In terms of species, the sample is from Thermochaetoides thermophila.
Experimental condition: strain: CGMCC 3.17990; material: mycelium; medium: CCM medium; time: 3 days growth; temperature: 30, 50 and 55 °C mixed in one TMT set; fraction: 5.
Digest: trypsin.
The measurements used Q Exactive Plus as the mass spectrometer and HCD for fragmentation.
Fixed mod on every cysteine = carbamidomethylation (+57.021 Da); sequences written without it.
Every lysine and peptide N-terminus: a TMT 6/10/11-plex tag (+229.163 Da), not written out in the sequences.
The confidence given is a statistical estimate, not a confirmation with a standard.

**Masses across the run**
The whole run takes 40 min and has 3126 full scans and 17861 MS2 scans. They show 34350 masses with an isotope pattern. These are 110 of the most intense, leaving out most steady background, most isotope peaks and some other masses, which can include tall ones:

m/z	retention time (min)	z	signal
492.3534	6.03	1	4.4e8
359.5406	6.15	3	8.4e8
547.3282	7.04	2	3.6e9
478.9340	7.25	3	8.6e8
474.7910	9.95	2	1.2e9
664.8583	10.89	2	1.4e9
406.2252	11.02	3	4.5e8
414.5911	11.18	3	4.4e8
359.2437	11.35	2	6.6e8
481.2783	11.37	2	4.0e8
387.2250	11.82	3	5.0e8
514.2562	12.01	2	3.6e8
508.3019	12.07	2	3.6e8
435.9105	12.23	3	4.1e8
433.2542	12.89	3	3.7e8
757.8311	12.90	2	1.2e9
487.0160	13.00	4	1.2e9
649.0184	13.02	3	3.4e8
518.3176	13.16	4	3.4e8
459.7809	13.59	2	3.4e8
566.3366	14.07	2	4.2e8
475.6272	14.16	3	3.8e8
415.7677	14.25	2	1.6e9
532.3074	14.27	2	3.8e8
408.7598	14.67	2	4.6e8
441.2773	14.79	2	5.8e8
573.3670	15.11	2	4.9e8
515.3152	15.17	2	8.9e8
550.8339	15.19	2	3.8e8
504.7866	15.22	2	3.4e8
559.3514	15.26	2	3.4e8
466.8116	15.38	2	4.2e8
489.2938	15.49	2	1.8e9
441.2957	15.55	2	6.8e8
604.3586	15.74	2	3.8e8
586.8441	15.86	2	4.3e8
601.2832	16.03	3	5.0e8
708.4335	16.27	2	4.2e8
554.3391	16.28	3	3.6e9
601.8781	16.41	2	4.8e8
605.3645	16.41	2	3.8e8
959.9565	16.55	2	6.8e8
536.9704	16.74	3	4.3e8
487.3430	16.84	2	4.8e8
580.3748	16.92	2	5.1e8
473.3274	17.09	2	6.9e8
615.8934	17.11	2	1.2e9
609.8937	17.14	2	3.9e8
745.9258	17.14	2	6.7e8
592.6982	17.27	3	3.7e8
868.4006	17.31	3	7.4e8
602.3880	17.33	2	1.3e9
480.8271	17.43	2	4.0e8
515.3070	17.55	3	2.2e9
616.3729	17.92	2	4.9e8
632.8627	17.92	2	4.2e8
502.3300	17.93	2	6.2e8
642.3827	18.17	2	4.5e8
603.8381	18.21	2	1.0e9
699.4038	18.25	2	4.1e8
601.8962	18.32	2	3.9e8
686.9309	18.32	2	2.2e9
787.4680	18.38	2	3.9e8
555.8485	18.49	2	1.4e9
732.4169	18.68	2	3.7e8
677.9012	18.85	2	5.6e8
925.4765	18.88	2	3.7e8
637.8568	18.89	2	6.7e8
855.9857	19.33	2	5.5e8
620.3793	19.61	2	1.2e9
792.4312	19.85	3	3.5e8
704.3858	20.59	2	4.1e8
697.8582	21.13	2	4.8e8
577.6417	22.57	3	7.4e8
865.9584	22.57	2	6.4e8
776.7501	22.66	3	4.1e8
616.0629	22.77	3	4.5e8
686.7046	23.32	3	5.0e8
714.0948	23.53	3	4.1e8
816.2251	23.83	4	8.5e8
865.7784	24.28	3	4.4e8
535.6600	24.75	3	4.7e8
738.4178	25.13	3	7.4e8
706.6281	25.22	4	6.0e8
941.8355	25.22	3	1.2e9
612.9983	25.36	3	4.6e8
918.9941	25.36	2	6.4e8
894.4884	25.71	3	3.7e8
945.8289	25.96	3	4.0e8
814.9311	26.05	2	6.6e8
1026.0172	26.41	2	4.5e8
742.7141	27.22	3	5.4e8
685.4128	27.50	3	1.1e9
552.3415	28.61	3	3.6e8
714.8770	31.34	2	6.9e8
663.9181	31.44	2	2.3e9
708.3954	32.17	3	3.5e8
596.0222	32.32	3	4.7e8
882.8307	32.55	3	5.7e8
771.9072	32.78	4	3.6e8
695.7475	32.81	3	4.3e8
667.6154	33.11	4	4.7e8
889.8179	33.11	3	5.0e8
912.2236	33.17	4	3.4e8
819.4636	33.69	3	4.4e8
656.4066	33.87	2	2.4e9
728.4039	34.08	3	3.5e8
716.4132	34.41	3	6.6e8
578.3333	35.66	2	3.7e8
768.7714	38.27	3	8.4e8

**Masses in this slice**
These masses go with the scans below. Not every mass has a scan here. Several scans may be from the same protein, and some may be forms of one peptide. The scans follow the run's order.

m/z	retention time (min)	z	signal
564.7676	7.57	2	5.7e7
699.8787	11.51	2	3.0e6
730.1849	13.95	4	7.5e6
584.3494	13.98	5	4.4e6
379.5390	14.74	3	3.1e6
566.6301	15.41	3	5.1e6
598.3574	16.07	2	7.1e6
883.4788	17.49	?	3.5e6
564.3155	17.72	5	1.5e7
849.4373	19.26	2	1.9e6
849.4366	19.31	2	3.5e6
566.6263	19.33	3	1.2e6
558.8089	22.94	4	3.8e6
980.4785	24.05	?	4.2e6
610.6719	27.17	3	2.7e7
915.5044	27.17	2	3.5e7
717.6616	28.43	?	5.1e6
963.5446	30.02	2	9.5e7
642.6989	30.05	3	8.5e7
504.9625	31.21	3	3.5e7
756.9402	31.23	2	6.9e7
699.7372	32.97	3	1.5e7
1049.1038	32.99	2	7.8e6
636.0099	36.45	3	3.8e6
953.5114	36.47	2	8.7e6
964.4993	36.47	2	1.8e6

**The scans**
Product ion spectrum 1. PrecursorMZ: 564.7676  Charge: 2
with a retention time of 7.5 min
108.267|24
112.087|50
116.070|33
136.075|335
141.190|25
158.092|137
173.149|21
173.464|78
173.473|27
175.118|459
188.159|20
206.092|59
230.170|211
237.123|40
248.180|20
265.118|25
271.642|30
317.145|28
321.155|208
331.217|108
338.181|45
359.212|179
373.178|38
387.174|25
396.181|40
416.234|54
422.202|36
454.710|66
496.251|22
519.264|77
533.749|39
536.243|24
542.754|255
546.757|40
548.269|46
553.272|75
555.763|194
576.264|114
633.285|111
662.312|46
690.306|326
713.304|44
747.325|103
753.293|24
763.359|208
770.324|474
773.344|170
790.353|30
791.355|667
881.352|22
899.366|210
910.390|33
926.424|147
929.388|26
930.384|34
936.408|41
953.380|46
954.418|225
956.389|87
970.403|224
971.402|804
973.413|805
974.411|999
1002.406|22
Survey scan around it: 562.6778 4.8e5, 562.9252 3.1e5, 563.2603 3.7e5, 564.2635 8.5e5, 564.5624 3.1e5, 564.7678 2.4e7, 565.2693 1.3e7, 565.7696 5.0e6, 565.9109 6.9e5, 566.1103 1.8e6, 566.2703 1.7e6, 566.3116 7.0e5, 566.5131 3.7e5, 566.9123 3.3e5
Assignments: 112.087 immonium R-NH3, 136.075 immonium Y, 158.092 y1-NH3, 175.118 y1, 230.170 cleaved tag, 237.123 int TY-CO, 265.118 int TY, 321.155 y2-NH3, 331.217 a1, 338.181 y2, 359.212 b1, 416.234 b2, 422.202 y3-NH3, 496.251 y4, 536.243 y5-NH3, 548.269 a3, 553.272 y5, 555.763 precursor-H2O++, 576.264 b3, 633.285 b4, 662.312 a5, 690.306 b5, 713.304 y6, 753.293 y7-NH3, 763.359 a6, 770.324 y7, 773.344 b6-H2O, 791.355 b6, 926.424 a7, 936.408 b7-H2O, 954.418 b7
Potential peptides:
1. EGCGGTYR [0.99]
Protein: Eukaryotic translation initiation factor 2 subunit gamma (CTHT_0054370, G0SBQ1, Chaetomium thermophilum)

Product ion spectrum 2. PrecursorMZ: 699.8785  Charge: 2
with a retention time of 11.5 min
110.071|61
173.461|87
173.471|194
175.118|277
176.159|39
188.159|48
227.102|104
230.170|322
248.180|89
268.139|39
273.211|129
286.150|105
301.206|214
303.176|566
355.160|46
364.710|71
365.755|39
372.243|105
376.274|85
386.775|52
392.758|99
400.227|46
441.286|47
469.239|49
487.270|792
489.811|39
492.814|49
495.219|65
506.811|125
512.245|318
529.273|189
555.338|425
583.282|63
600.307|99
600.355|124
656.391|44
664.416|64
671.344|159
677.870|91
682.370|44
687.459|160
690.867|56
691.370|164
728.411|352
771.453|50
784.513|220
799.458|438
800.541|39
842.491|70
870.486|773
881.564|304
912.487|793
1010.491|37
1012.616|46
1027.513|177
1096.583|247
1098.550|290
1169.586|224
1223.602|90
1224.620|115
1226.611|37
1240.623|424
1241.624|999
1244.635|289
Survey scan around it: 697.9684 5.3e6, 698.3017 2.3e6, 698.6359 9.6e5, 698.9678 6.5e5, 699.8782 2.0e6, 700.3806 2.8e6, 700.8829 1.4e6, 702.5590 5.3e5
Assignments: 175.118 y1, 227.102 int PE, 230.170 cleaved tag, 273.211 a1, 286.150 y2-NH3, 301.206 b1, 303.176 y2, 355.160 int PEQ, 372.243 b2, 487.270 b3, 512.245 y4-NH3, 529.273 y4, 583.282 y5-NH3, 600.307 y5, 600.355 b4, 671.344 y6, 690.867 precursor-H2O++, 691.370 precursor-NH3++, 728.411 b5, 842.491 a7, 870.486 b7, 912.487 y8, 1010.491 y9-NH3, 1027.513 y9, 1096.583 b9, 1098.550 y10
Potential peptides:
1. AADLQAAPEQR [0.99]
Protein: Zinc finger domain-containing protein (CTHT_0029700, G0S8F5, Chaetomium thermophilum)

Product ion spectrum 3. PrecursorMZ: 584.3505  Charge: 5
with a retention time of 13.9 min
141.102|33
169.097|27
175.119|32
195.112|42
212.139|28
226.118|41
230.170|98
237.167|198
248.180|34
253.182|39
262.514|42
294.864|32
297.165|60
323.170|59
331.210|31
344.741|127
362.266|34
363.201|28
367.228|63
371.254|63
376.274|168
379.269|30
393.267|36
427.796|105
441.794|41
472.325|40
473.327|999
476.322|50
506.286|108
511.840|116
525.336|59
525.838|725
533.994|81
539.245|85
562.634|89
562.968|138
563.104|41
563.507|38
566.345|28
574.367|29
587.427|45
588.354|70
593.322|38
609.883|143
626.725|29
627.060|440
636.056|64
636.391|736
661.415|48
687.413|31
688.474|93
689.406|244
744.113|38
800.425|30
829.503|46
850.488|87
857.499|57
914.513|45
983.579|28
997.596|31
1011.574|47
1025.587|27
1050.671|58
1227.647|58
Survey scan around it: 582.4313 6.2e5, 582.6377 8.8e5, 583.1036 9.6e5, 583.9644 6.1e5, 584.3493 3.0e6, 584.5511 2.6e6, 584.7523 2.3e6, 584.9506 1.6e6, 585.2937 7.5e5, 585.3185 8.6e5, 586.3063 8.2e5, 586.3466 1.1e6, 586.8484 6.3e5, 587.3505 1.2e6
Assignments: 141.102 int PA-CO, 169.097 int PA, 195.112 int PP, 226.118 int PQ, 230.170 cleaved tag, 237.167 y2++, 323.170 int PPQ, 344.741 b2++, 363.201 int PPPA, 376.274 y1, 393.267 b3++, 441.794 b4++, 473.327 y2, 506.286 y7++, 525.838 b6++, 533.994 b11+++, 539.245 int PPQTD, 566.345 b12+++, 574.367 b7++, 587.427 b1, 588.354 y3, 609.883 b8++, 636.391 b14+++, 688.474 b2, 689.406 y4, 850.488 y13++, 914.513 y6, 1011.574 y7, 1050.671 b6
Potential peptides:
1. KTPPPAPAPQRPPLPPQTDPK [0.99]
Protein: Eukaryotic translation initiation factor 2 subunit gamma (CTHT_0054370, G0SBQ1, Chaetomium thermophilum)

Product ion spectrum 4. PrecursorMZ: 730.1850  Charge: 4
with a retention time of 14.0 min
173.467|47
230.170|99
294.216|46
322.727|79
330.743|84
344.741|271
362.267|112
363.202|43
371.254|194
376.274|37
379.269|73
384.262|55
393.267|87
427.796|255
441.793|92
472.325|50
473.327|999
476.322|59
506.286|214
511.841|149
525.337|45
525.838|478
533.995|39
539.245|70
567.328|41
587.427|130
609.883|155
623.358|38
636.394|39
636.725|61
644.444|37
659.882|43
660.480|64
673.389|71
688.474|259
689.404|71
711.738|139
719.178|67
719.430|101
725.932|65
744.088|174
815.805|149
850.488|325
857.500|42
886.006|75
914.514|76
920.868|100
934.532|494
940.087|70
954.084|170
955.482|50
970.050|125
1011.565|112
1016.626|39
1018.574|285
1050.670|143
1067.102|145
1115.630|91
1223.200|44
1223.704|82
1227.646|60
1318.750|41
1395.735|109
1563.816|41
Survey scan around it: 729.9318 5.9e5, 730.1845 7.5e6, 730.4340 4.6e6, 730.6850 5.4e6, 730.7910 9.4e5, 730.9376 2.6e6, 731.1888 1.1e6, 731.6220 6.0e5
The same neutral mass as scan 3, at another charge and at about the same time. Shared peaks include scan 3's b14+++, y1, y2, y4, y6, y7, y7++ and y13++.
Assignments: 230.170 cleaved tag, 294.216 b1++, 344.741 b2++, 363.202 int PPPA, 376.274 y1, 384.262 b3-H2O++, 393.267 b3++, 441.793 b4++, 473.327 y2, 506.286 y7++, 525.838 b6++, 533.995 b11+++, 539.245 int PPQTD, 567.328 y13+++, 587.427 b1, 609.883 b8++, 623.358 y15+++, 636.394 b14+++, 636.725 b14+++ 13C, 659.882 y10++, 660.480 a2, 688.474 b2, 689.404 y4, 711.738 y18+++, 725.932 precursor-NH3++++, 744.088 y19+++, 815.805 b19+++, 850.488 y13++, 886.006 y14++, 914.514 y6, 934.532 y15++, 954.084 b14++, 970.050 y16++, 1011.565 y7, 1018.574 y17++, 1050.670 b6, 1067.102 y18++, 1115.630 y19++, 1223.200 b19++, 1223.704 b19++ 13C, 1318.750 y10
Potential peptides:
1. KTPPPAPAPQRPPLPPQTDPK [0.99]
Protein: Eukaryotic translation initiation factor 2 subunit gamma (CTHT_0054370, G0SBQ1, Chaetomium thermophilum)

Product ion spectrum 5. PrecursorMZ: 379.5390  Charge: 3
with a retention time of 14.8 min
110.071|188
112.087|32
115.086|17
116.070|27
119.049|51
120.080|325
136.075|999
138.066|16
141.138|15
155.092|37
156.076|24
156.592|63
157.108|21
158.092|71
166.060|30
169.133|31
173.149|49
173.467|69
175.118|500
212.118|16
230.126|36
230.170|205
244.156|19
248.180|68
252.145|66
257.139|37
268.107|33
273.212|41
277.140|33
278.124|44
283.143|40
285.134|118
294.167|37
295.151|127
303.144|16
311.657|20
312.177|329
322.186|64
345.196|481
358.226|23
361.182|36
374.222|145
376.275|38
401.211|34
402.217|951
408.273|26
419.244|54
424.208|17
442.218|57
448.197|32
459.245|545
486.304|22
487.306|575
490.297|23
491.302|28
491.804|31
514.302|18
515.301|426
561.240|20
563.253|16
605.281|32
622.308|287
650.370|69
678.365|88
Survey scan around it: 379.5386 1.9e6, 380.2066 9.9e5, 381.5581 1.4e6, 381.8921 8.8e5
Assignments: 110.071 immonium H, 112.087 immonium R-NH3, 120.080 immonium F, 136.075 immonium Y, 156.592 y2++, 157.108 y1-H2O, 158.092 y1-NH3, 175.118 y1, 230.126 y3++, 230.170 cleaved tag, 257.139 int FH-CO, 285.134 int FH, 294.167 y2-H2O, 295.151 y2-NH3, 303.144 y4-NH3++, 311.657 y4++, 312.177 y2, 345.196 b1, 374.222 a2, 402.217 b2, 442.218 y3-NH3, 448.197 int YFH, 459.245 y3, 487.306 a3, 515.301 b3, 605.281 y4-NH3, 622.308 y4, 650.370 a4, 678.365 b4
Potential peptides:
1. N[Deamidated]GIYFHR [0.99]
Protein: FAD-binding PCMH-type domain-containing protein (CTHT_0069040, G0SH80, Chaetomium thermophilum)

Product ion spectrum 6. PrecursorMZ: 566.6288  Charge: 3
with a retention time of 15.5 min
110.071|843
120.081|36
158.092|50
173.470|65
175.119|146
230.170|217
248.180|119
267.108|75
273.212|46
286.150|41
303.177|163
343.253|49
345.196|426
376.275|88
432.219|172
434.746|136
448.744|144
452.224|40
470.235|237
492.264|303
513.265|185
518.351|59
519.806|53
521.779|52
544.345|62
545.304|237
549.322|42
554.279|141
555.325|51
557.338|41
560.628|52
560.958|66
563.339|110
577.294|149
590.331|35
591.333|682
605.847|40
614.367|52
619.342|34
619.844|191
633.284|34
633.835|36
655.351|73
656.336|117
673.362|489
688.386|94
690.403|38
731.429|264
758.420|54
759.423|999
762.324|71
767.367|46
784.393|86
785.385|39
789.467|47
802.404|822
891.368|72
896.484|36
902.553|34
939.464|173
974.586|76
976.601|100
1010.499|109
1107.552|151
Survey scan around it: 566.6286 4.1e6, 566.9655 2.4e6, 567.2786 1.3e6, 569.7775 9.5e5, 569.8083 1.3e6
Assignments: 110.071 immonium H, 120.081 immonium F, 158.092 y1-NH3, 175.119 y1, 230.170 cleaved tag, 267.108 int HE, 286.150 y3-NH3, 303.177 y3, 345.196 b1, 432.219 y4, 448.744 b6++, 470.235 y8++, 492.264 b2, 513.265 b7++, 545.304 y5, 554.279 y10++, 560.628 precursor-H2O+++, 560.958 precursor-NH3+++, 563.339 a3, 577.294 b8++, 591.333 b3, 633.835 b9++, 655.351 y6-H2O, 656.336 y6-NH3, 673.362 y6, 688.386 b4, 731.429 a5, 759.423 b5, 784.393 y7-H2O, 802.404 y7, 896.484 b6, 939.464 y8, 1010.499 y9, 1107.552 y10
Potential peptides:
1. N[Deamidated]FVPAHEQIEAGR [0.99]
Protein: Formate dehydrogenase (FDH, G0SGU4, Chaetomium thermophilum)

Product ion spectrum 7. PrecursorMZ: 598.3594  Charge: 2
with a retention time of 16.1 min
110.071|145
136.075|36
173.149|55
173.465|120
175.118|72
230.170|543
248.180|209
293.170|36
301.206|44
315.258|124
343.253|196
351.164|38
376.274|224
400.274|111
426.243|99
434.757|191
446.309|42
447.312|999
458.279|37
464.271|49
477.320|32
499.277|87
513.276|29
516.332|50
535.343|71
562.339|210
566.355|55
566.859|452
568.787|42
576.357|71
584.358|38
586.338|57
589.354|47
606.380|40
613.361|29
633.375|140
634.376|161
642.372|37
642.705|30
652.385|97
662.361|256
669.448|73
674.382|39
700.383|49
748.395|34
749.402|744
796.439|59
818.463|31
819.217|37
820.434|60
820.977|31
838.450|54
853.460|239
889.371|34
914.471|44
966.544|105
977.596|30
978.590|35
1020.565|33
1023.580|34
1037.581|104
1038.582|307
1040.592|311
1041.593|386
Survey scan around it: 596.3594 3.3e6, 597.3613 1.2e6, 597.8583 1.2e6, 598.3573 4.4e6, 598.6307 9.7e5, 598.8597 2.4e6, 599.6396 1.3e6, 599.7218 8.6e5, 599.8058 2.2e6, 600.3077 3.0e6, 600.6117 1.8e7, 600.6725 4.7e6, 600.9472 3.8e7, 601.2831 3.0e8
Assignments: 136.075 immonium Y, 230.170 cleaved tag, 315.258 a1, 343.253 b1, 376.274 y1, 400.274 b2, 447.312 y2, 535.343 a3, 562.339 y3, 589.354 precursor-H2O++, 606.380 a4, 633.375 y4, 634.376 b4, 749.402 b5, 796.439 y5, 820.434 b6, 853.460 y6
Potential peptides:
1. LGYAN[Deamidated]AK [0.99]
Protein: Eukaryotic translation initiation factor 2 subunit gamma (CTHT_0054370, G0SBQ1, Chaetomium thermophilum)

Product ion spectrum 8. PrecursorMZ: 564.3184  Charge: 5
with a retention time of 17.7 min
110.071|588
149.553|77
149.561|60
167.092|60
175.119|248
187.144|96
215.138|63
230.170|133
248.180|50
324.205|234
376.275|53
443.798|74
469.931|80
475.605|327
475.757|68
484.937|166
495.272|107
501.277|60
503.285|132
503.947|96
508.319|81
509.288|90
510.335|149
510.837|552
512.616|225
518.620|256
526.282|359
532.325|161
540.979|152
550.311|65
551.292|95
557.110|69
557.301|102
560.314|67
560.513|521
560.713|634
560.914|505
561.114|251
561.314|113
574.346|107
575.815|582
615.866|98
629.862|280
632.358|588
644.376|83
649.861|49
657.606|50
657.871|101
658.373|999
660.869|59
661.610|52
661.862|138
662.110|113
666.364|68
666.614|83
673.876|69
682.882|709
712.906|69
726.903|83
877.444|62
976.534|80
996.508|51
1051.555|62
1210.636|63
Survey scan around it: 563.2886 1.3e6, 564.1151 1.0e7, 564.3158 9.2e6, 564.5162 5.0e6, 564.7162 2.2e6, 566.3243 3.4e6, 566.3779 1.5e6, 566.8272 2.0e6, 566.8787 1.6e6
Assignments: 110.071 immonium H, 175.119 y1, 187.144 int TL-CO, 215.138 int TL, 230.170 cleaved tag, 324.205 y3++, 443.798 b3++, 475.757 y6++, 484.937 b8+++, 501.277 y11+++, 508.319 b4++, 518.620 b9+++, 526.282 y7++, 560.513 precursor-H2O^5, 560.713 precursor-NH3^5, 560.914 precursor-NH3^5 13C, 561.114 precursor-NH3^5 13C2, 561.314 precursor-NH3^5 13C3, 575.815 y8++, 629.862 b6++, 632.358 y9++, 649.861 b7-NH3++, 658.373 b7++, 673.876 y10-H2O++, 682.882 y10++, 726.903 b8++, 1051.555 y7
Potential peptides:
1. KWLEDQGHTLVTTSDKDR picked at isotope +1 [0.99]
Protein: Formate dehydrogenase (FDH, G0SGU4, Chaetomium thermophilum)

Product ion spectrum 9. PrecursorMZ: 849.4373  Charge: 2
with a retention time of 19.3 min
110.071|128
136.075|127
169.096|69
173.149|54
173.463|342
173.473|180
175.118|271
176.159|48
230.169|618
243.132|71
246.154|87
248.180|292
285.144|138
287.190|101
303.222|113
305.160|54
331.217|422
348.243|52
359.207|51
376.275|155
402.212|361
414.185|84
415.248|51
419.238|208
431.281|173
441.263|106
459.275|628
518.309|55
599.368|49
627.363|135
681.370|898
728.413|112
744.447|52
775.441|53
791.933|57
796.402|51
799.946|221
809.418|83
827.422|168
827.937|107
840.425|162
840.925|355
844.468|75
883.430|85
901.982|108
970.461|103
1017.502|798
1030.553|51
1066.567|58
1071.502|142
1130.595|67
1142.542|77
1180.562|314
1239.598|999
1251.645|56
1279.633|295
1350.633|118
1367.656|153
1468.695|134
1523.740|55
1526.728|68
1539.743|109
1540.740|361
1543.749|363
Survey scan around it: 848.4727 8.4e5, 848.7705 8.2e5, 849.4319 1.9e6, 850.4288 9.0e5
Assignments: 136.075 immonium Y, 169.096 int PA, 175.118 y1, 230.169 cleaved tag, 303.222 a1, 305.160 y2-NH3, 331.217 b1, 402.212 y3-NH3, 419.238 y3, 431.281 a2, 441.263 b2-H2O, 459.275 b2, 518.309 y4, 599.368 a4, 627.363 b4, 681.370 y5, 728.413 b5, 796.402 y6, 840.425 precursor-H2O++, 840.925 precursor-NH3++, 883.430 y7, 970.461 y8, 1017.502 b8, 1071.502 y9, 1142.542 y10, 1180.562 b9, 1239.598 y11, 1251.645 a10, 1279.633 b10, 1350.633 y12-NH3, 1367.656 y12, 1523.740 b12
Potential peptides:
1. TQPATSSDYVPFR [0.99]
Protein: Uncharacterized protein (CTHT_0000870, G0RYX0, Chaetomium thermophilum)

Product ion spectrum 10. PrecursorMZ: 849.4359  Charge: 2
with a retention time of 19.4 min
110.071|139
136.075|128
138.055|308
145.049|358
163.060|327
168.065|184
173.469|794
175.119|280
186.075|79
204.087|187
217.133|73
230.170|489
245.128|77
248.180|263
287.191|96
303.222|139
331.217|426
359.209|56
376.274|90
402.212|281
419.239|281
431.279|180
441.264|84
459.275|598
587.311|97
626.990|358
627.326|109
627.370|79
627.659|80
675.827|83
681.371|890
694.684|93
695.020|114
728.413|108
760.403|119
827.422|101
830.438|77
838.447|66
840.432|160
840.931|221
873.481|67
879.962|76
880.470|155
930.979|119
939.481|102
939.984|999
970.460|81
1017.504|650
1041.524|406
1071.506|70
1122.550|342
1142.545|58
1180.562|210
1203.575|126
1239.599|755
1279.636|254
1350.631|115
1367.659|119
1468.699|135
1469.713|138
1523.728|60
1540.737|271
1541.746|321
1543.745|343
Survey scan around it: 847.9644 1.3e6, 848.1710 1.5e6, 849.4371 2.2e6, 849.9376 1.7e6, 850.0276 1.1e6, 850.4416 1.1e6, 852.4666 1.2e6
The same precursor as scan 9 and at about the same time. Shared peaks include scan 9's y1, y3, y5, y8, y9, y10, y11 and y12.
Assignments: 136.075 immonium Y, 175.119 y1, 217.133 int PF-CO, 230.170 cleaved tag, 245.128 int PF, 303.222 a1, 331.217 b1, 402.212 y3-NH3, 419.239 y3, 431.279 a2, 441.264 b2-H2O, 459.275 b2, 627.370 b4, 681.371 y5, 728.413 b5, 840.432 precursor-H2O++, 840.931 precursor-NH3++, 970.460 y8, 1017.504 b8, 1071.506 y9, 1142.545 y10, 1180.562 b9, 1239.599 y11, 1279.636 b10, 1350.631 y12-NH3, 1367.659 y12
Potential peptides:
1. TQPATSSDYVPFR [0.99]
Protein: Uncharacterized protein (CTHT_0000870, G0RYX0, Chaetomium thermophilum)

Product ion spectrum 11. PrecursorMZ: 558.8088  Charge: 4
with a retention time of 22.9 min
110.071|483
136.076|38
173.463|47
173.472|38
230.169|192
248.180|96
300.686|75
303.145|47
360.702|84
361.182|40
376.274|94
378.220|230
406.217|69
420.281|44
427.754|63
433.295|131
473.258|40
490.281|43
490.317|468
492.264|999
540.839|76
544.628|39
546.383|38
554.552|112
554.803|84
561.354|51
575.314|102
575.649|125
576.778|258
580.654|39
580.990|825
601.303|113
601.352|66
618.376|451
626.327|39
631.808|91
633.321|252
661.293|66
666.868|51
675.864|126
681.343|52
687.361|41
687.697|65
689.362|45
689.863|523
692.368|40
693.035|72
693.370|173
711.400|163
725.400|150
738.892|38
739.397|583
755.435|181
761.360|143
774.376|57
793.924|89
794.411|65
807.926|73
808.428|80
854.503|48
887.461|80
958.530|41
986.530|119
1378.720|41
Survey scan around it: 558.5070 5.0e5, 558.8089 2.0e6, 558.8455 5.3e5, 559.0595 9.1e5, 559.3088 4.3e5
Assignments: none
Potential peptides: no reliable match

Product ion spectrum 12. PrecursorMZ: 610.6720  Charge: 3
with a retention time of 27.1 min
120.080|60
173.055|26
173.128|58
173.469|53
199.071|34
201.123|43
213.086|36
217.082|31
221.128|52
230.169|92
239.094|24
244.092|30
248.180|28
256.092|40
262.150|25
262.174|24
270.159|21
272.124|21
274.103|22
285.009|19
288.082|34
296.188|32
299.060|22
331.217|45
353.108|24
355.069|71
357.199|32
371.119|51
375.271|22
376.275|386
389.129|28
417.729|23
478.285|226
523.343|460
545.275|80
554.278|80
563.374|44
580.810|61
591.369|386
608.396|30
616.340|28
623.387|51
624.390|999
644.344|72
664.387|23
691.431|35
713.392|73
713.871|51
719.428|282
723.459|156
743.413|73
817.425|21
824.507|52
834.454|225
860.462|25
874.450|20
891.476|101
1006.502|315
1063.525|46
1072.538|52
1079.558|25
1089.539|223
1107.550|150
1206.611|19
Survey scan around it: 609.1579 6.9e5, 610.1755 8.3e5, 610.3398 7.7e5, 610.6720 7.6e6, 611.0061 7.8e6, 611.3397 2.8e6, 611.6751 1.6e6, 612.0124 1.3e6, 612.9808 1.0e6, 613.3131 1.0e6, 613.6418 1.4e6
Assignments: 120.080 immonium F, 173.055 int DG, 173.128 int TV-CO, 199.071 int DT-H2O, 201.123 int TV, 217.082 int DT, 230.169 cleaved tag, 244.092 int QD, 256.092 int GDT-H2O, 262.174 y2++, 274.103 int GDT, 288.082 int DGD, 331.217 b1, 376.275 y1, 389.129 int DGDT, 478.285 b2, 523.343 y2, 563.374 a3, 591.369 b3, 624.390 y3, 691.431 a4, 719.428 b4, 723.459 y4, 817.425 b5-NH3, 824.507 y5, 834.454 b5, 874.450 b6-NH3, 891.476 b6, 1006.502 b7, 1079.558 a8, 1089.539 b8-H2O, 1107.550 b8, 1206.611 b9
Potential peptides:
1. TFLQDGDTVTFK [0.99]
Protein: Fumarylacetoacetase (CTHT_0044780, G0S971, Chaetomium thermophilum)

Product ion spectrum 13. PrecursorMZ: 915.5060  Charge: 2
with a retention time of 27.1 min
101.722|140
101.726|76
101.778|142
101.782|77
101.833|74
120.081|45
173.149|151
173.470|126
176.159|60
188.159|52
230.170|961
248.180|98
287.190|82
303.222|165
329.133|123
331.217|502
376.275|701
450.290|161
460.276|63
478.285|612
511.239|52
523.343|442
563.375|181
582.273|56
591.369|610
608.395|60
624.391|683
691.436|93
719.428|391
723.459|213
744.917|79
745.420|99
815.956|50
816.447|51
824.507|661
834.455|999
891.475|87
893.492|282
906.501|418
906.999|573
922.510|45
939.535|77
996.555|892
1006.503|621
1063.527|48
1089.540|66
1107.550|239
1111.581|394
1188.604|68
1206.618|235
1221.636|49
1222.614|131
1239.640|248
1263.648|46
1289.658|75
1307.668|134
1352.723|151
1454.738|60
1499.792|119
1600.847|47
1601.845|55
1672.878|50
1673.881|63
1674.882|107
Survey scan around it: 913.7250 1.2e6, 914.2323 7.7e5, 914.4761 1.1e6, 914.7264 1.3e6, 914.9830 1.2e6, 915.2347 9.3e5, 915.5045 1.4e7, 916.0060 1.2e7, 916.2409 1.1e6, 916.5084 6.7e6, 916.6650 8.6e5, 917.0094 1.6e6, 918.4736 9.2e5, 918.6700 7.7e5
Same neutral mass as scan 12, in a different charge state and at about the same time. The peaks in common include scan 12's b7, b8, b9, y1, y2, y3, y4 and y5.
Assignments: 120.081 immonium F, 230.170 cleaved tag, 303.222 a1, 331.217 b1, 376.275 y1, 450.290 a2, 460.276 b2-H2O, 478.285 b2, 523.343 y2, 563.375 a3, 591.369 b3, 624.391 y3, 691.436 a4, 719.428 b4, 723.459 y4, 816.447 b5-H2O, 824.507 y5, 834.455 b5, 891.475 b6, 906.501 precursor-H2O++, 906.999 precursor-NH3++, 922.510 y6-NH3, 939.535 y6, 996.555 y7, 1006.503 b7, 1089.540 b8-H2O, 1107.550 b8, 1111.581 y8, 1188.604 b9-H2O, 1206.618 b9, 1221.636 y9-H2O, 1222.614 y9-NH3, 1239.640 y9, 1289.658 b10-H2O, 1307.668 b10, 1352.723 y10, 1454.738 b11, 1499.792 y11
Potential peptides:
1. TFLQDGDTVTFK [0.99]
Protein: Fumarylacetoacetase (CTHT_0044780, G0S971, Chaetomium thermophilum)

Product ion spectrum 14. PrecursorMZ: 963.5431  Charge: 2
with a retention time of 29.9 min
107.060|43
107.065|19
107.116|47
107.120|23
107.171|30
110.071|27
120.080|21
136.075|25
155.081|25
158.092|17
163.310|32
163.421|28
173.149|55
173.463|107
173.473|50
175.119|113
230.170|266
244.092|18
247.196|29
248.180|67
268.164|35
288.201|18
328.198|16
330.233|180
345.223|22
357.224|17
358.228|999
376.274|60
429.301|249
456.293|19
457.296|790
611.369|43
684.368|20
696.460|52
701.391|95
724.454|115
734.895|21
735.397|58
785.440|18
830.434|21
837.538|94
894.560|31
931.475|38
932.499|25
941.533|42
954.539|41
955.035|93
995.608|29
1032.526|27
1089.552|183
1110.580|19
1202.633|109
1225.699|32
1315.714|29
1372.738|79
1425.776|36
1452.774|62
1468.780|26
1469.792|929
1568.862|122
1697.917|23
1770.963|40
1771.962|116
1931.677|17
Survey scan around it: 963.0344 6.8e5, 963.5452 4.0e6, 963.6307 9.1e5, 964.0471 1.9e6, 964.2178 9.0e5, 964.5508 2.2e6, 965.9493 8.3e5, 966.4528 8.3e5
Assignments: 155.081 int PG, 158.092 y1-NH3, 175.119 y1, 230.170 cleaved tag, 244.092 int EN, 268.164 int PGL, 288.201 y2, 328.198 y3-NH3, 330.233 a1, 345.223 y3, 358.228 b1, 429.301 a2, 457.296 b2, 611.369 b4, 684.368 y6-NH3, 696.460 a5, 701.391 y6, 724.454 b5, 735.397 y14++, 830.434 y7, 837.538 b6, 894.560 b7, 931.475 y8, 954.539 precursor-H2O++, 955.035 precursor-NH3++, 995.608 b8, 1032.526 y9, 1089.552 y10, 1202.633 y11, 1225.699 b10, 1315.714 y12, 1372.738 y13, 1452.774 y14-NH3, 1468.780 b12, 1469.792 y14, 1568.862 y15
Potential peptides:
1. QVPGLLGTTENELGLR [0.99]
Protein: Formate dehydrogenase (FDH, G0SGU4, Chaetomium thermophilum)

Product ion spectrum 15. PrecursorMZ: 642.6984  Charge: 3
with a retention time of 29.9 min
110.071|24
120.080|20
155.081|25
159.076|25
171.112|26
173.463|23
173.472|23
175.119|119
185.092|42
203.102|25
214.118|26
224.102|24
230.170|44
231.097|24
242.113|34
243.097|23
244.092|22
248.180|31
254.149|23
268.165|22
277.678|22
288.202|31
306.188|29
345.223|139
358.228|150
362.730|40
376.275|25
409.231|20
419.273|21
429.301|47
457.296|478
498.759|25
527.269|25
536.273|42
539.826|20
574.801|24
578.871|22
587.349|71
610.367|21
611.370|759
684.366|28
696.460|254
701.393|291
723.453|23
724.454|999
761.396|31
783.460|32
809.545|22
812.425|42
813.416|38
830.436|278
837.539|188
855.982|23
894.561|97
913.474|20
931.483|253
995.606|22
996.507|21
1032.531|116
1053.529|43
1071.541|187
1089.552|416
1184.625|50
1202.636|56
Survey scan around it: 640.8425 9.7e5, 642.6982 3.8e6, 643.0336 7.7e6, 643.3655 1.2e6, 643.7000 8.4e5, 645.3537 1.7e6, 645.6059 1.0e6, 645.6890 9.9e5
Same neutral mass as scan 14, at another charge and at about the same time. Shared peaks include that scan's y2, y3, y6, y7, y8, y9, y10 and y11.
Assignments: 155.081 int PG, 159.076 int GT, 171.112 int GL, 175.119 y1, 185.092 int TT-H2O, 203.102 int TT, 230.170 cleaved tag, 231.097 int TE, 244.092 int EN, 254.149 int VPG, 268.165 int PGL, 288.202 y2, 345.223 y3, 358.228 b1, 429.301 a2, 457.296 b2, 536.273 y10-H2O++, 587.349 y5, 611.370 b4, 684.366 y6-NH3, 696.460 a5, 701.393 y6, 724.454 b5, 809.545 a6, 812.425 y7-H2O, 813.416 y7-NH3, 830.436 y7, 837.539 b6, 894.561 b7, 913.474 y8-H2O, 931.483 y8, 995.606 b8, 1032.531 y9, 1071.541 y10-H2O, 1089.552 y10, 1184.625 y11-H2O, 1202.636 y11
Potential peptides:
1. QVPGLLGTTENELGLR [0.99]
Protein: Formate dehydrogenase (FDH, G0SGU4, Chaetomium thermophilum)

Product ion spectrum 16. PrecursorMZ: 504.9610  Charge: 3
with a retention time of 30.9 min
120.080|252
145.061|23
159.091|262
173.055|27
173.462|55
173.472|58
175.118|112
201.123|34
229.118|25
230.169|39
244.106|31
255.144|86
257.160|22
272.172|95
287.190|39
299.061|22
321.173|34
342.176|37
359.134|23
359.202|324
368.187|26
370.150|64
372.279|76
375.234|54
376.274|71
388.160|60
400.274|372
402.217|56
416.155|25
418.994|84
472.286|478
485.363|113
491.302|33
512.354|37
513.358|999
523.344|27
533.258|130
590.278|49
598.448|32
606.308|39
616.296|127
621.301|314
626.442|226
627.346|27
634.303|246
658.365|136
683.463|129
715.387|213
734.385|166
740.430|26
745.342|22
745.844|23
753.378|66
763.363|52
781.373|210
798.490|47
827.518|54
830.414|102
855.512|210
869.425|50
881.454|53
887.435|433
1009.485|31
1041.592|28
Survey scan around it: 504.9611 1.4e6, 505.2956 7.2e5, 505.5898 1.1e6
Assignments: 145.061 int GN[Deamidated]-CO, 159.091 immonium W, 173.055 int GN[Deamidated], 175.118 y1, 201.123 int IS, 230.169 cleaved tag, 244.106 int GW, 255.144 y2-NH3, 272.172 y2, 287.190 b1, 321.173 y5-NH3++, 342.176 y3-NH3, 359.134 int N[Deamidated]GW, 359.202 y3, 372.279 a2, 400.274 b2, 416.155 int GN[Deamidated]GW, 472.286 y4, 485.363 a3, 513.358 b3, 598.448 a4, 626.442 b4, 658.365 y5, 683.463 b5, 715.387 y6, 798.490 b6, 827.518 a7, 830.414 y7, 855.512 b7, 869.425 y8-H2O, 887.435 y8, 1041.592 b8
Potential peptides:
1. GLLIGN[Deamidated]GWISPR [0.99]
Protein: Carboxypeptidase (CTHT_0063260, G0SEC5, Chaetomium thermophilum)

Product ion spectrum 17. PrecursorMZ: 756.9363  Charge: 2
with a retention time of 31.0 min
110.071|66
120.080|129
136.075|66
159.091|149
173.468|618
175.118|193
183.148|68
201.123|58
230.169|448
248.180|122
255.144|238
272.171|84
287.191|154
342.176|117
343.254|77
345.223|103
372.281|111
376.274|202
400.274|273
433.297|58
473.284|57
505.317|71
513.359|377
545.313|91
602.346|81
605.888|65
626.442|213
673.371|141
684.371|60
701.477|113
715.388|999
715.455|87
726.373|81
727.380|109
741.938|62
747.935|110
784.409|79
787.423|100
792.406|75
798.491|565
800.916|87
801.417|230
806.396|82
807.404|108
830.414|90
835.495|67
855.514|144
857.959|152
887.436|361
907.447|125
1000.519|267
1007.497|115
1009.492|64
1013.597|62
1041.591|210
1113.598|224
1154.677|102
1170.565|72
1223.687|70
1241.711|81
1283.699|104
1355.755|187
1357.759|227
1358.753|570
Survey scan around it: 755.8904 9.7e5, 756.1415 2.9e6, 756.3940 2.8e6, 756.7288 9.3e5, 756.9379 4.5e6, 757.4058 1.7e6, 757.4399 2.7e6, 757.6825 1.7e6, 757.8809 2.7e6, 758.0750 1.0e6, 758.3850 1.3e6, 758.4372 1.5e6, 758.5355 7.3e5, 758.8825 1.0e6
Same neutral mass as scan 16, at another charge and at about the same time. The peaks in common include that scan's b6, b7, b8, y1, y2, y6, y7 and y8.
Assignments: 159.091 immonium W, 175.118 y1, 201.123 int IS, 230.169 cleaved tag, 255.144 y2-NH3, 272.171 y2, 287.191 b1, 342.176 y3-NH3, 372.281 a2, 400.274 b2, 513.359 b3, 626.442 b4, 715.388 y6, 747.935 precursor-H2O++, 798.491 b6, 830.414 y7, 855.514 b7, 887.436 y8, 1000.519 y9, 1013.597 a8, 1041.591 b8, 1113.598 y10, 1154.677 b9, 1223.687 b10-H2O, 1241.711 b10
Potential peptides:
1. GLLIGN[Deamidated]GWISPR [0.99]
Protein: Carboxypeptidase (CTHT_0063260, G0SEC5, Chaetomium thermophilum)

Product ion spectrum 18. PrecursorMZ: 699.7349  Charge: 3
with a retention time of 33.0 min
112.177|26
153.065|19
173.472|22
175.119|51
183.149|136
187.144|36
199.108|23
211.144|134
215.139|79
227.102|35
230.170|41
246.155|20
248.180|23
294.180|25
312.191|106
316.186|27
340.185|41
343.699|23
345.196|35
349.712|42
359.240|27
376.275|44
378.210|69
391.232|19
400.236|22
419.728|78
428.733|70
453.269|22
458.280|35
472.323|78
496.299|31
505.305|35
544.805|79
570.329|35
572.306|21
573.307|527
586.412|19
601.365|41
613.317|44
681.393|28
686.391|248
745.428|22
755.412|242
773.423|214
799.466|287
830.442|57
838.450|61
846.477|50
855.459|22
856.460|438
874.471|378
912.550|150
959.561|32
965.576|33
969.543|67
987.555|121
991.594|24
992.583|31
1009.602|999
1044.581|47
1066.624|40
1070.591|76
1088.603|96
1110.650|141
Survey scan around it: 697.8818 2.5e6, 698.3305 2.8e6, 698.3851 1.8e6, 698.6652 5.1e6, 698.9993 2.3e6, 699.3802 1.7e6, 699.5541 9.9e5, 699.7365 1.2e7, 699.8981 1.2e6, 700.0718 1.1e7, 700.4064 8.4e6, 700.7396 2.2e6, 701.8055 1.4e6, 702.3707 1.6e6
Assignments: 175.119 y1, 183.149 int PL-CO, 187.144 int TL-CO, 199.108 int TP, 211.144 int PL, 215.139 int TL, 227.102 int PE, 230.170 cleaved tag, 246.155 y2, 294.180 int LTP-H2O, 312.191 int LTP, 316.186 int TLT, 340.185 int PEI, 345.196 b1, 349.712 y6++, 359.240 y3, 391.232 y7-H2O++, 400.236 y7++, 453.269 int PEII, 458.280 b2, 472.323 y4, 496.299 y9-H2O++, 505.305 y9++, 573.307 b3, 601.365 y5, 681.393 y6-NH3, 686.391 b4, 745.428 a5, 755.412 b5-H2O, 773.423 b5, 799.466 y7, 846.477 a6, 856.460 b6-H2O, 874.471 b6, 912.550 y8, 959.561 a7, 969.543 b7-H2O, 987.555 b7, 991.594 y9-H2O, 992.583 y9-NH3, 1009.602 y9, 1070.591 b8-H2O, 1088.603 b8, 1110.650 y10
Potential peptides:
1. DLDISTLTPLTPEIIAR [0.99]
Protein: Eukaryotic translation initiation factor 2 subunit gamma (CTHT_0054370, G0SBQ1, Chaetomium thermophilum)

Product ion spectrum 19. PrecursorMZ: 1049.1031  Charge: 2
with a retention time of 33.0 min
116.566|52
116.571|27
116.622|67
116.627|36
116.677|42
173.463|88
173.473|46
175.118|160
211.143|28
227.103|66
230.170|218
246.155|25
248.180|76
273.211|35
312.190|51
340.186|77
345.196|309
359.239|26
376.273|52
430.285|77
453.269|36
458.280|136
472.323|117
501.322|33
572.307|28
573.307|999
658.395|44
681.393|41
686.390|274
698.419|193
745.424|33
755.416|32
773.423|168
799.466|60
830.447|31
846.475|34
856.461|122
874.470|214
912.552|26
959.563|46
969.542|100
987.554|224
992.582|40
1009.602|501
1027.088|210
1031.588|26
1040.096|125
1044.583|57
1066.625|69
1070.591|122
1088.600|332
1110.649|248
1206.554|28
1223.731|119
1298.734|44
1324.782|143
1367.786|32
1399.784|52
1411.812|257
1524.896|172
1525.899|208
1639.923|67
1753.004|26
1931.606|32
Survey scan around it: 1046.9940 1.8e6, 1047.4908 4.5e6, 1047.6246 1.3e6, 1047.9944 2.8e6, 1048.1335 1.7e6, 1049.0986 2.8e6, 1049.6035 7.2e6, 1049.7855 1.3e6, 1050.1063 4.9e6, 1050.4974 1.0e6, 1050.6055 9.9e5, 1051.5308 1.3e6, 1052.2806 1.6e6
The same neutral mass as scan 18, in a different charge state and at about the same time. Shared peaks include scan 18's y1, y2, y3, y4, y7, y8, y9 and y10.
Assignments: 175.118 y1, 211.143 int PL, 227.103 int PE, 230.170 cleaved tag, 246.155 y2, 312.190 int LTP, 340.186 int PEI, 345.196 b1, 359.239 y3, 430.285 a2, 453.269 int PEII, 458.280 b2, 472.323 y4, 573.307 b3, 658.395 a4, 681.393 y6-NH3, 686.390 b4, 698.419 y6, 745.424 a5, 755.416 b5-H2O, 773.423 b5, 799.466 y7, 846.475 a6, 856.461 b6-H2O, 874.470 b6, 912.552 y8, 959.563 a7, 969.542 b7-H2O, 987.554 b7, 992.582 y9-NH3, 1009.602 y9, 1040.096 precursor-H2O++, 1070.591 b8-H2O, 1088.600 b8, 1110.649 y10, 1223.731 y11, 1298.734 b10, 1324.782 y12, 1399.784 b11, 1411.812 y13, 1524.896 y14, 1525.899 y14 13C, 1639.923 y15, 1753.004 y16
Potential peptides:
1. DLDISTLTPLTPEIIAR [0.99]
Protein: Eukaryotic translation initiation factor 2 subunit gamma (CTHT_0054370, G0SBQ1, Chaetomium thermophilum)

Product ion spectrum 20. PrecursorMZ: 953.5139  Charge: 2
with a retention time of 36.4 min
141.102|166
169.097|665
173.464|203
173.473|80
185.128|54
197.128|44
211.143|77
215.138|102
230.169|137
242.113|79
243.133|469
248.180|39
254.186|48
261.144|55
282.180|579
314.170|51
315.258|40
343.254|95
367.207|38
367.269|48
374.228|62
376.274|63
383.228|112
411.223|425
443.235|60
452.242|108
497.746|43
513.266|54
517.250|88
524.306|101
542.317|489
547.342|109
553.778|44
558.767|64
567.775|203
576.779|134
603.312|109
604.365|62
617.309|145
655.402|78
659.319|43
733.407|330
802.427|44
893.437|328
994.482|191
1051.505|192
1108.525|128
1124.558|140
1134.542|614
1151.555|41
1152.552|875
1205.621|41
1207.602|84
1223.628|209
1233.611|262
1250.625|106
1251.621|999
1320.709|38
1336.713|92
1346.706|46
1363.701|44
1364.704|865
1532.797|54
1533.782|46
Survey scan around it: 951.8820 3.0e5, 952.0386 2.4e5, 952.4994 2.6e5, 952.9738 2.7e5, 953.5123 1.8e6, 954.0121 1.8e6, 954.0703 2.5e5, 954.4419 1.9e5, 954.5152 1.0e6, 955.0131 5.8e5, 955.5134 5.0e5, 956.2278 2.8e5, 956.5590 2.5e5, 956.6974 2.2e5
Assignments: 141.102 int PA-CO, 169.097 int PA, 185.128 int AL, 211.143 int LP, 230.169 cleaved tag, 243.133 y2-H2O, 261.144 y2, 282.180 int LPA, 314.170 int ALE, 315.258 a1, 343.254 b1, 374.228 y3, 411.223 int PALE, 524.306 y5-H2O, 542.317 y5, 547.342 b3, 604.365 b4, 655.402 y6, 733.407 b5, 893.437 b6, 994.482 b7, 1051.505 b8, 1124.558 a9, 1134.542 b9-H2O, 1152.552 b9, 1223.628 a10, 1233.611 b10-H2O, 1251.621 b10, 1336.713 a11, 1346.706 b11-H2O, 1364.704 b11, 1532.797 b13
Potential peptides:
1. IGFGECTGTVLPALEL [0.99]
Protein: Fumarylacetoacetase (CTHT_0044780, G0S971, Chaetomium thermophilum)

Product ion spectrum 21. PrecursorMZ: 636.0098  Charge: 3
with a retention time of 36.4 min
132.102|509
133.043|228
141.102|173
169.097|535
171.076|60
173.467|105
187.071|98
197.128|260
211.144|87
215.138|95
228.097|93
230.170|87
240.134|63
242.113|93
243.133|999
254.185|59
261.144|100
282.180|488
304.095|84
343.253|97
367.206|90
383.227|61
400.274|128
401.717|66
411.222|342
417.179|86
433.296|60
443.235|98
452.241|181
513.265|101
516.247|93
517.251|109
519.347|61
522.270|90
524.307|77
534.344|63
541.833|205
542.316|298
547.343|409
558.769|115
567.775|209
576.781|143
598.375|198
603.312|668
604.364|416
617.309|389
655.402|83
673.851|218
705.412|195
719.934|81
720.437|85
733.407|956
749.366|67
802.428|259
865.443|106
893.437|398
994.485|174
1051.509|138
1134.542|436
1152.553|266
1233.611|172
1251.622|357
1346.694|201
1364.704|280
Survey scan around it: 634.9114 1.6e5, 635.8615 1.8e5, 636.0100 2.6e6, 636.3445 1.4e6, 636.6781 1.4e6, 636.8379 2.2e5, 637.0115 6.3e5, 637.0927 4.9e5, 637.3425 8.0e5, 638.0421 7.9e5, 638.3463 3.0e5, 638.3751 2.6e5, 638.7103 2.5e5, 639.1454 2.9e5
Same neutral mass as scan 20, in a different charge state and at about the same time. Shared peaks include that scan's b7, b8, b9, b10, b11, y2, y5 and y6.
Assignments: 132.102 y1, 133.043 immonium C(cam), 141.102 int PA-CO, 169.097 int PA, 187.071 int GE, 211.144 int LP, 230.170 cleaved tag, 243.133 y2-H2O, 261.144 y2, 282.180 int LPA, 343.253 b1, 400.274 b2, 411.222 int PALE, 519.347 a3, 524.307 y5-H2O, 542.316 y5, 547.343 b3, 604.364 b4, 655.402 y6, 705.412 a5, 733.407 b5, 865.443 a6, 893.437 b6, 994.485 b7, 1051.509 b8, 1134.542 b9-H2O, 1152.553 b9, 1233.611 b10-H2O, 1251.622 b10, 1346.694 b11-H2O, 1364.704 b11
Potential peptides:
1. IGFGECTGTVLPALEL [0.99]
Protein: Fumarylacetoacetase (CTHT_0044780, G0S971, Chaetomium thermophilum)

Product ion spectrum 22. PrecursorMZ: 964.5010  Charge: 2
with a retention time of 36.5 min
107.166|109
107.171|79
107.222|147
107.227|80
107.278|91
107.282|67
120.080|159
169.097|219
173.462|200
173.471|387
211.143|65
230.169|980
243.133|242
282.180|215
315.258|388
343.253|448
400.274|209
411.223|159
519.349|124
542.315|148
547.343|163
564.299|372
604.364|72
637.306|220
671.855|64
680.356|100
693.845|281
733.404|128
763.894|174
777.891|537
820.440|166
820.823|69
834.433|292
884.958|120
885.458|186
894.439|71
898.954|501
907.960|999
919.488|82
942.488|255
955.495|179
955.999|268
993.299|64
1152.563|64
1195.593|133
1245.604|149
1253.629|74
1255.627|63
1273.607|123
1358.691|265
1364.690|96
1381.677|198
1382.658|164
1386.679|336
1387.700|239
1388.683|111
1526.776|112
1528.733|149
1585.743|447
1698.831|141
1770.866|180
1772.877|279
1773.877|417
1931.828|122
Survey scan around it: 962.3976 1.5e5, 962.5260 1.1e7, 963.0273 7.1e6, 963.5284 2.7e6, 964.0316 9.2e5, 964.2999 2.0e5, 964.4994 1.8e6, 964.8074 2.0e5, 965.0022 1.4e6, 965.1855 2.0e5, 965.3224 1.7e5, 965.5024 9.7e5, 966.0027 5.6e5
Assignments: 120.080 immonium F, 230.169 cleaved tag, 282.180 int LPA, 315.258 a1, 343.253 b1, 400.274 b2, 519.349 a3, 547.343 b3, 564.299 y5, 604.364 b4, 733.404 b5, 955.495 precursor-H2O++, 955.999 precursor-NH3++, 1152.563 b9, 1195.593 y11, 1364.690 b11, 1381.677 y13, 1528.733 y14, 1585.743 y15
Potential peptides:
1. IGFGECTGTVLPALEL plus a sodium ion in place of a proton (+21.982 Da), site not determined [0.40]
Protein: Fumarylacetoacetase (CTHT_0044780, G0S971, Chaetomium thermophilum), if the peptide is right

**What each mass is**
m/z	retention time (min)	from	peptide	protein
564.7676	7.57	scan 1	EGCGGTYR	Eukaryotic translation initiation factor 2 subunit gamma (G0SBQ1)
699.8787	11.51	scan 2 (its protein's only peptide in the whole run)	AADLQAAPEQR	Zinc finger domain-containing protein (G0S8F5) (rests on one peptide)
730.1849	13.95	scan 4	KTPPPAPAPQRPPLPPQTDPK	Eukaryotic translation initiation factor 2 subunit gamma (G0SBQ1)
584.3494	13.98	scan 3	KTPPPAPAPQRPPLPPQTDPK	Eukaryotic translation initiation factor 2 subunit gamma (G0SBQ1)
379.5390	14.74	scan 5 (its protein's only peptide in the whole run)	N[Deamidated]GIYFHR	FAD-binding PCMH-type domain-containing protein (G0SH80) (rests on one peptide)
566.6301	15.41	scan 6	N[Deamidated]FVPAHEQIEAGR	FDH
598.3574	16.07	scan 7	LGYAN[Deamidated]AK	Eukaryotic translation initiation factor 2 subunit gamma (G0SBQ1)
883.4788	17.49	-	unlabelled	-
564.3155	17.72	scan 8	KWLEDQGHTLVTTSDKDR picked at isotope +1	FDH
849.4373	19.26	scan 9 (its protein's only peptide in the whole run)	TQPATSSDYVPFR	Uncharacterized protein (G0RYX0) (rests on one peptide)
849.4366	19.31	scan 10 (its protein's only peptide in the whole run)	TQPATSSDYVPFR	Uncharacterized protein (G0RYX0) (rests on one peptide)
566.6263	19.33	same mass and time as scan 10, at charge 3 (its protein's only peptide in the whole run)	TQPATSSDYVPFR	Uncharacterized protein (G0RYX0) (rests on one peptide)
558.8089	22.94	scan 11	unlabelled	-
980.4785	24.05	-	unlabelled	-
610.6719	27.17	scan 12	TFLQDGDTVTFK	Fumarylacetoacetase (G0S971)
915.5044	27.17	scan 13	TFLQDGDTVTFK	Fumarylacetoacetase (G0S971)
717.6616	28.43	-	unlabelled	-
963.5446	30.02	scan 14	QVPGLLGTTENELGLR	FDH
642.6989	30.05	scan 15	QVPGLLGTTENELGLR	FDH
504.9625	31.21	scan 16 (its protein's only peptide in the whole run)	GLLIGN[Deamidated]GWISPR	Carboxypeptidase (G0SEC5) (rests on one peptide)
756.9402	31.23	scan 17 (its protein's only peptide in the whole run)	GLLIGN[Deamidated]GWISPR	Carboxypeptidase (G0SEC5) (rests on one peptide)
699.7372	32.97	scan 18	DLDISTLTPLTPEIIAR	Eukaryotic translation initiation factor 2 subunit gamma (G0SBQ1)
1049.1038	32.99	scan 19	DLDISTLTPLTPEIIAR	Eukaryotic translation initiation factor 2 subunit gamma (G0SBQ1)
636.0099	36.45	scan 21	IGFGECTGTVLPALEL	Fumarylacetoacetase (G0S971)
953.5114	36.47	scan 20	IGFGECTGTVLPALEL	Fumarylacetoacetase (G0S971)
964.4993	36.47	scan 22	IGFGECTGTVLPALEL with a sodium ion in place of a proton (+21.982 Da) (unlocalised) (only a guess)	Fumarylacetoacetase (G0S971), if the peptide is right

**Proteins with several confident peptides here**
- Scans 1, 3, 4, 7, 18 and 19: 4 peptides of Eukaryotic translation initiation factor 2 subunit gamma (CTHT_0054370, G0SBQ1, Chaetomium thermophilum). These scans cover residues 46-83, 126-132 and 163-170 of its 513 residues.
- Scans 6, 8, 14 and 15: 3 peptides of Formate dehydrogenase (FDH, G0SGU4, Chaetomium thermophilum). These scans cover residues 17-50 and 138-150 of its 370 residues.
- Scans 12, 13, 20 and 21: 2 peptides of Fumarylacetoacetase (CTHT_0044780, G0S971, Chaetomium thermophilum). These scans cover residues 403-414 and 425-440 of its 440 residues. Scan 22 may belong here too.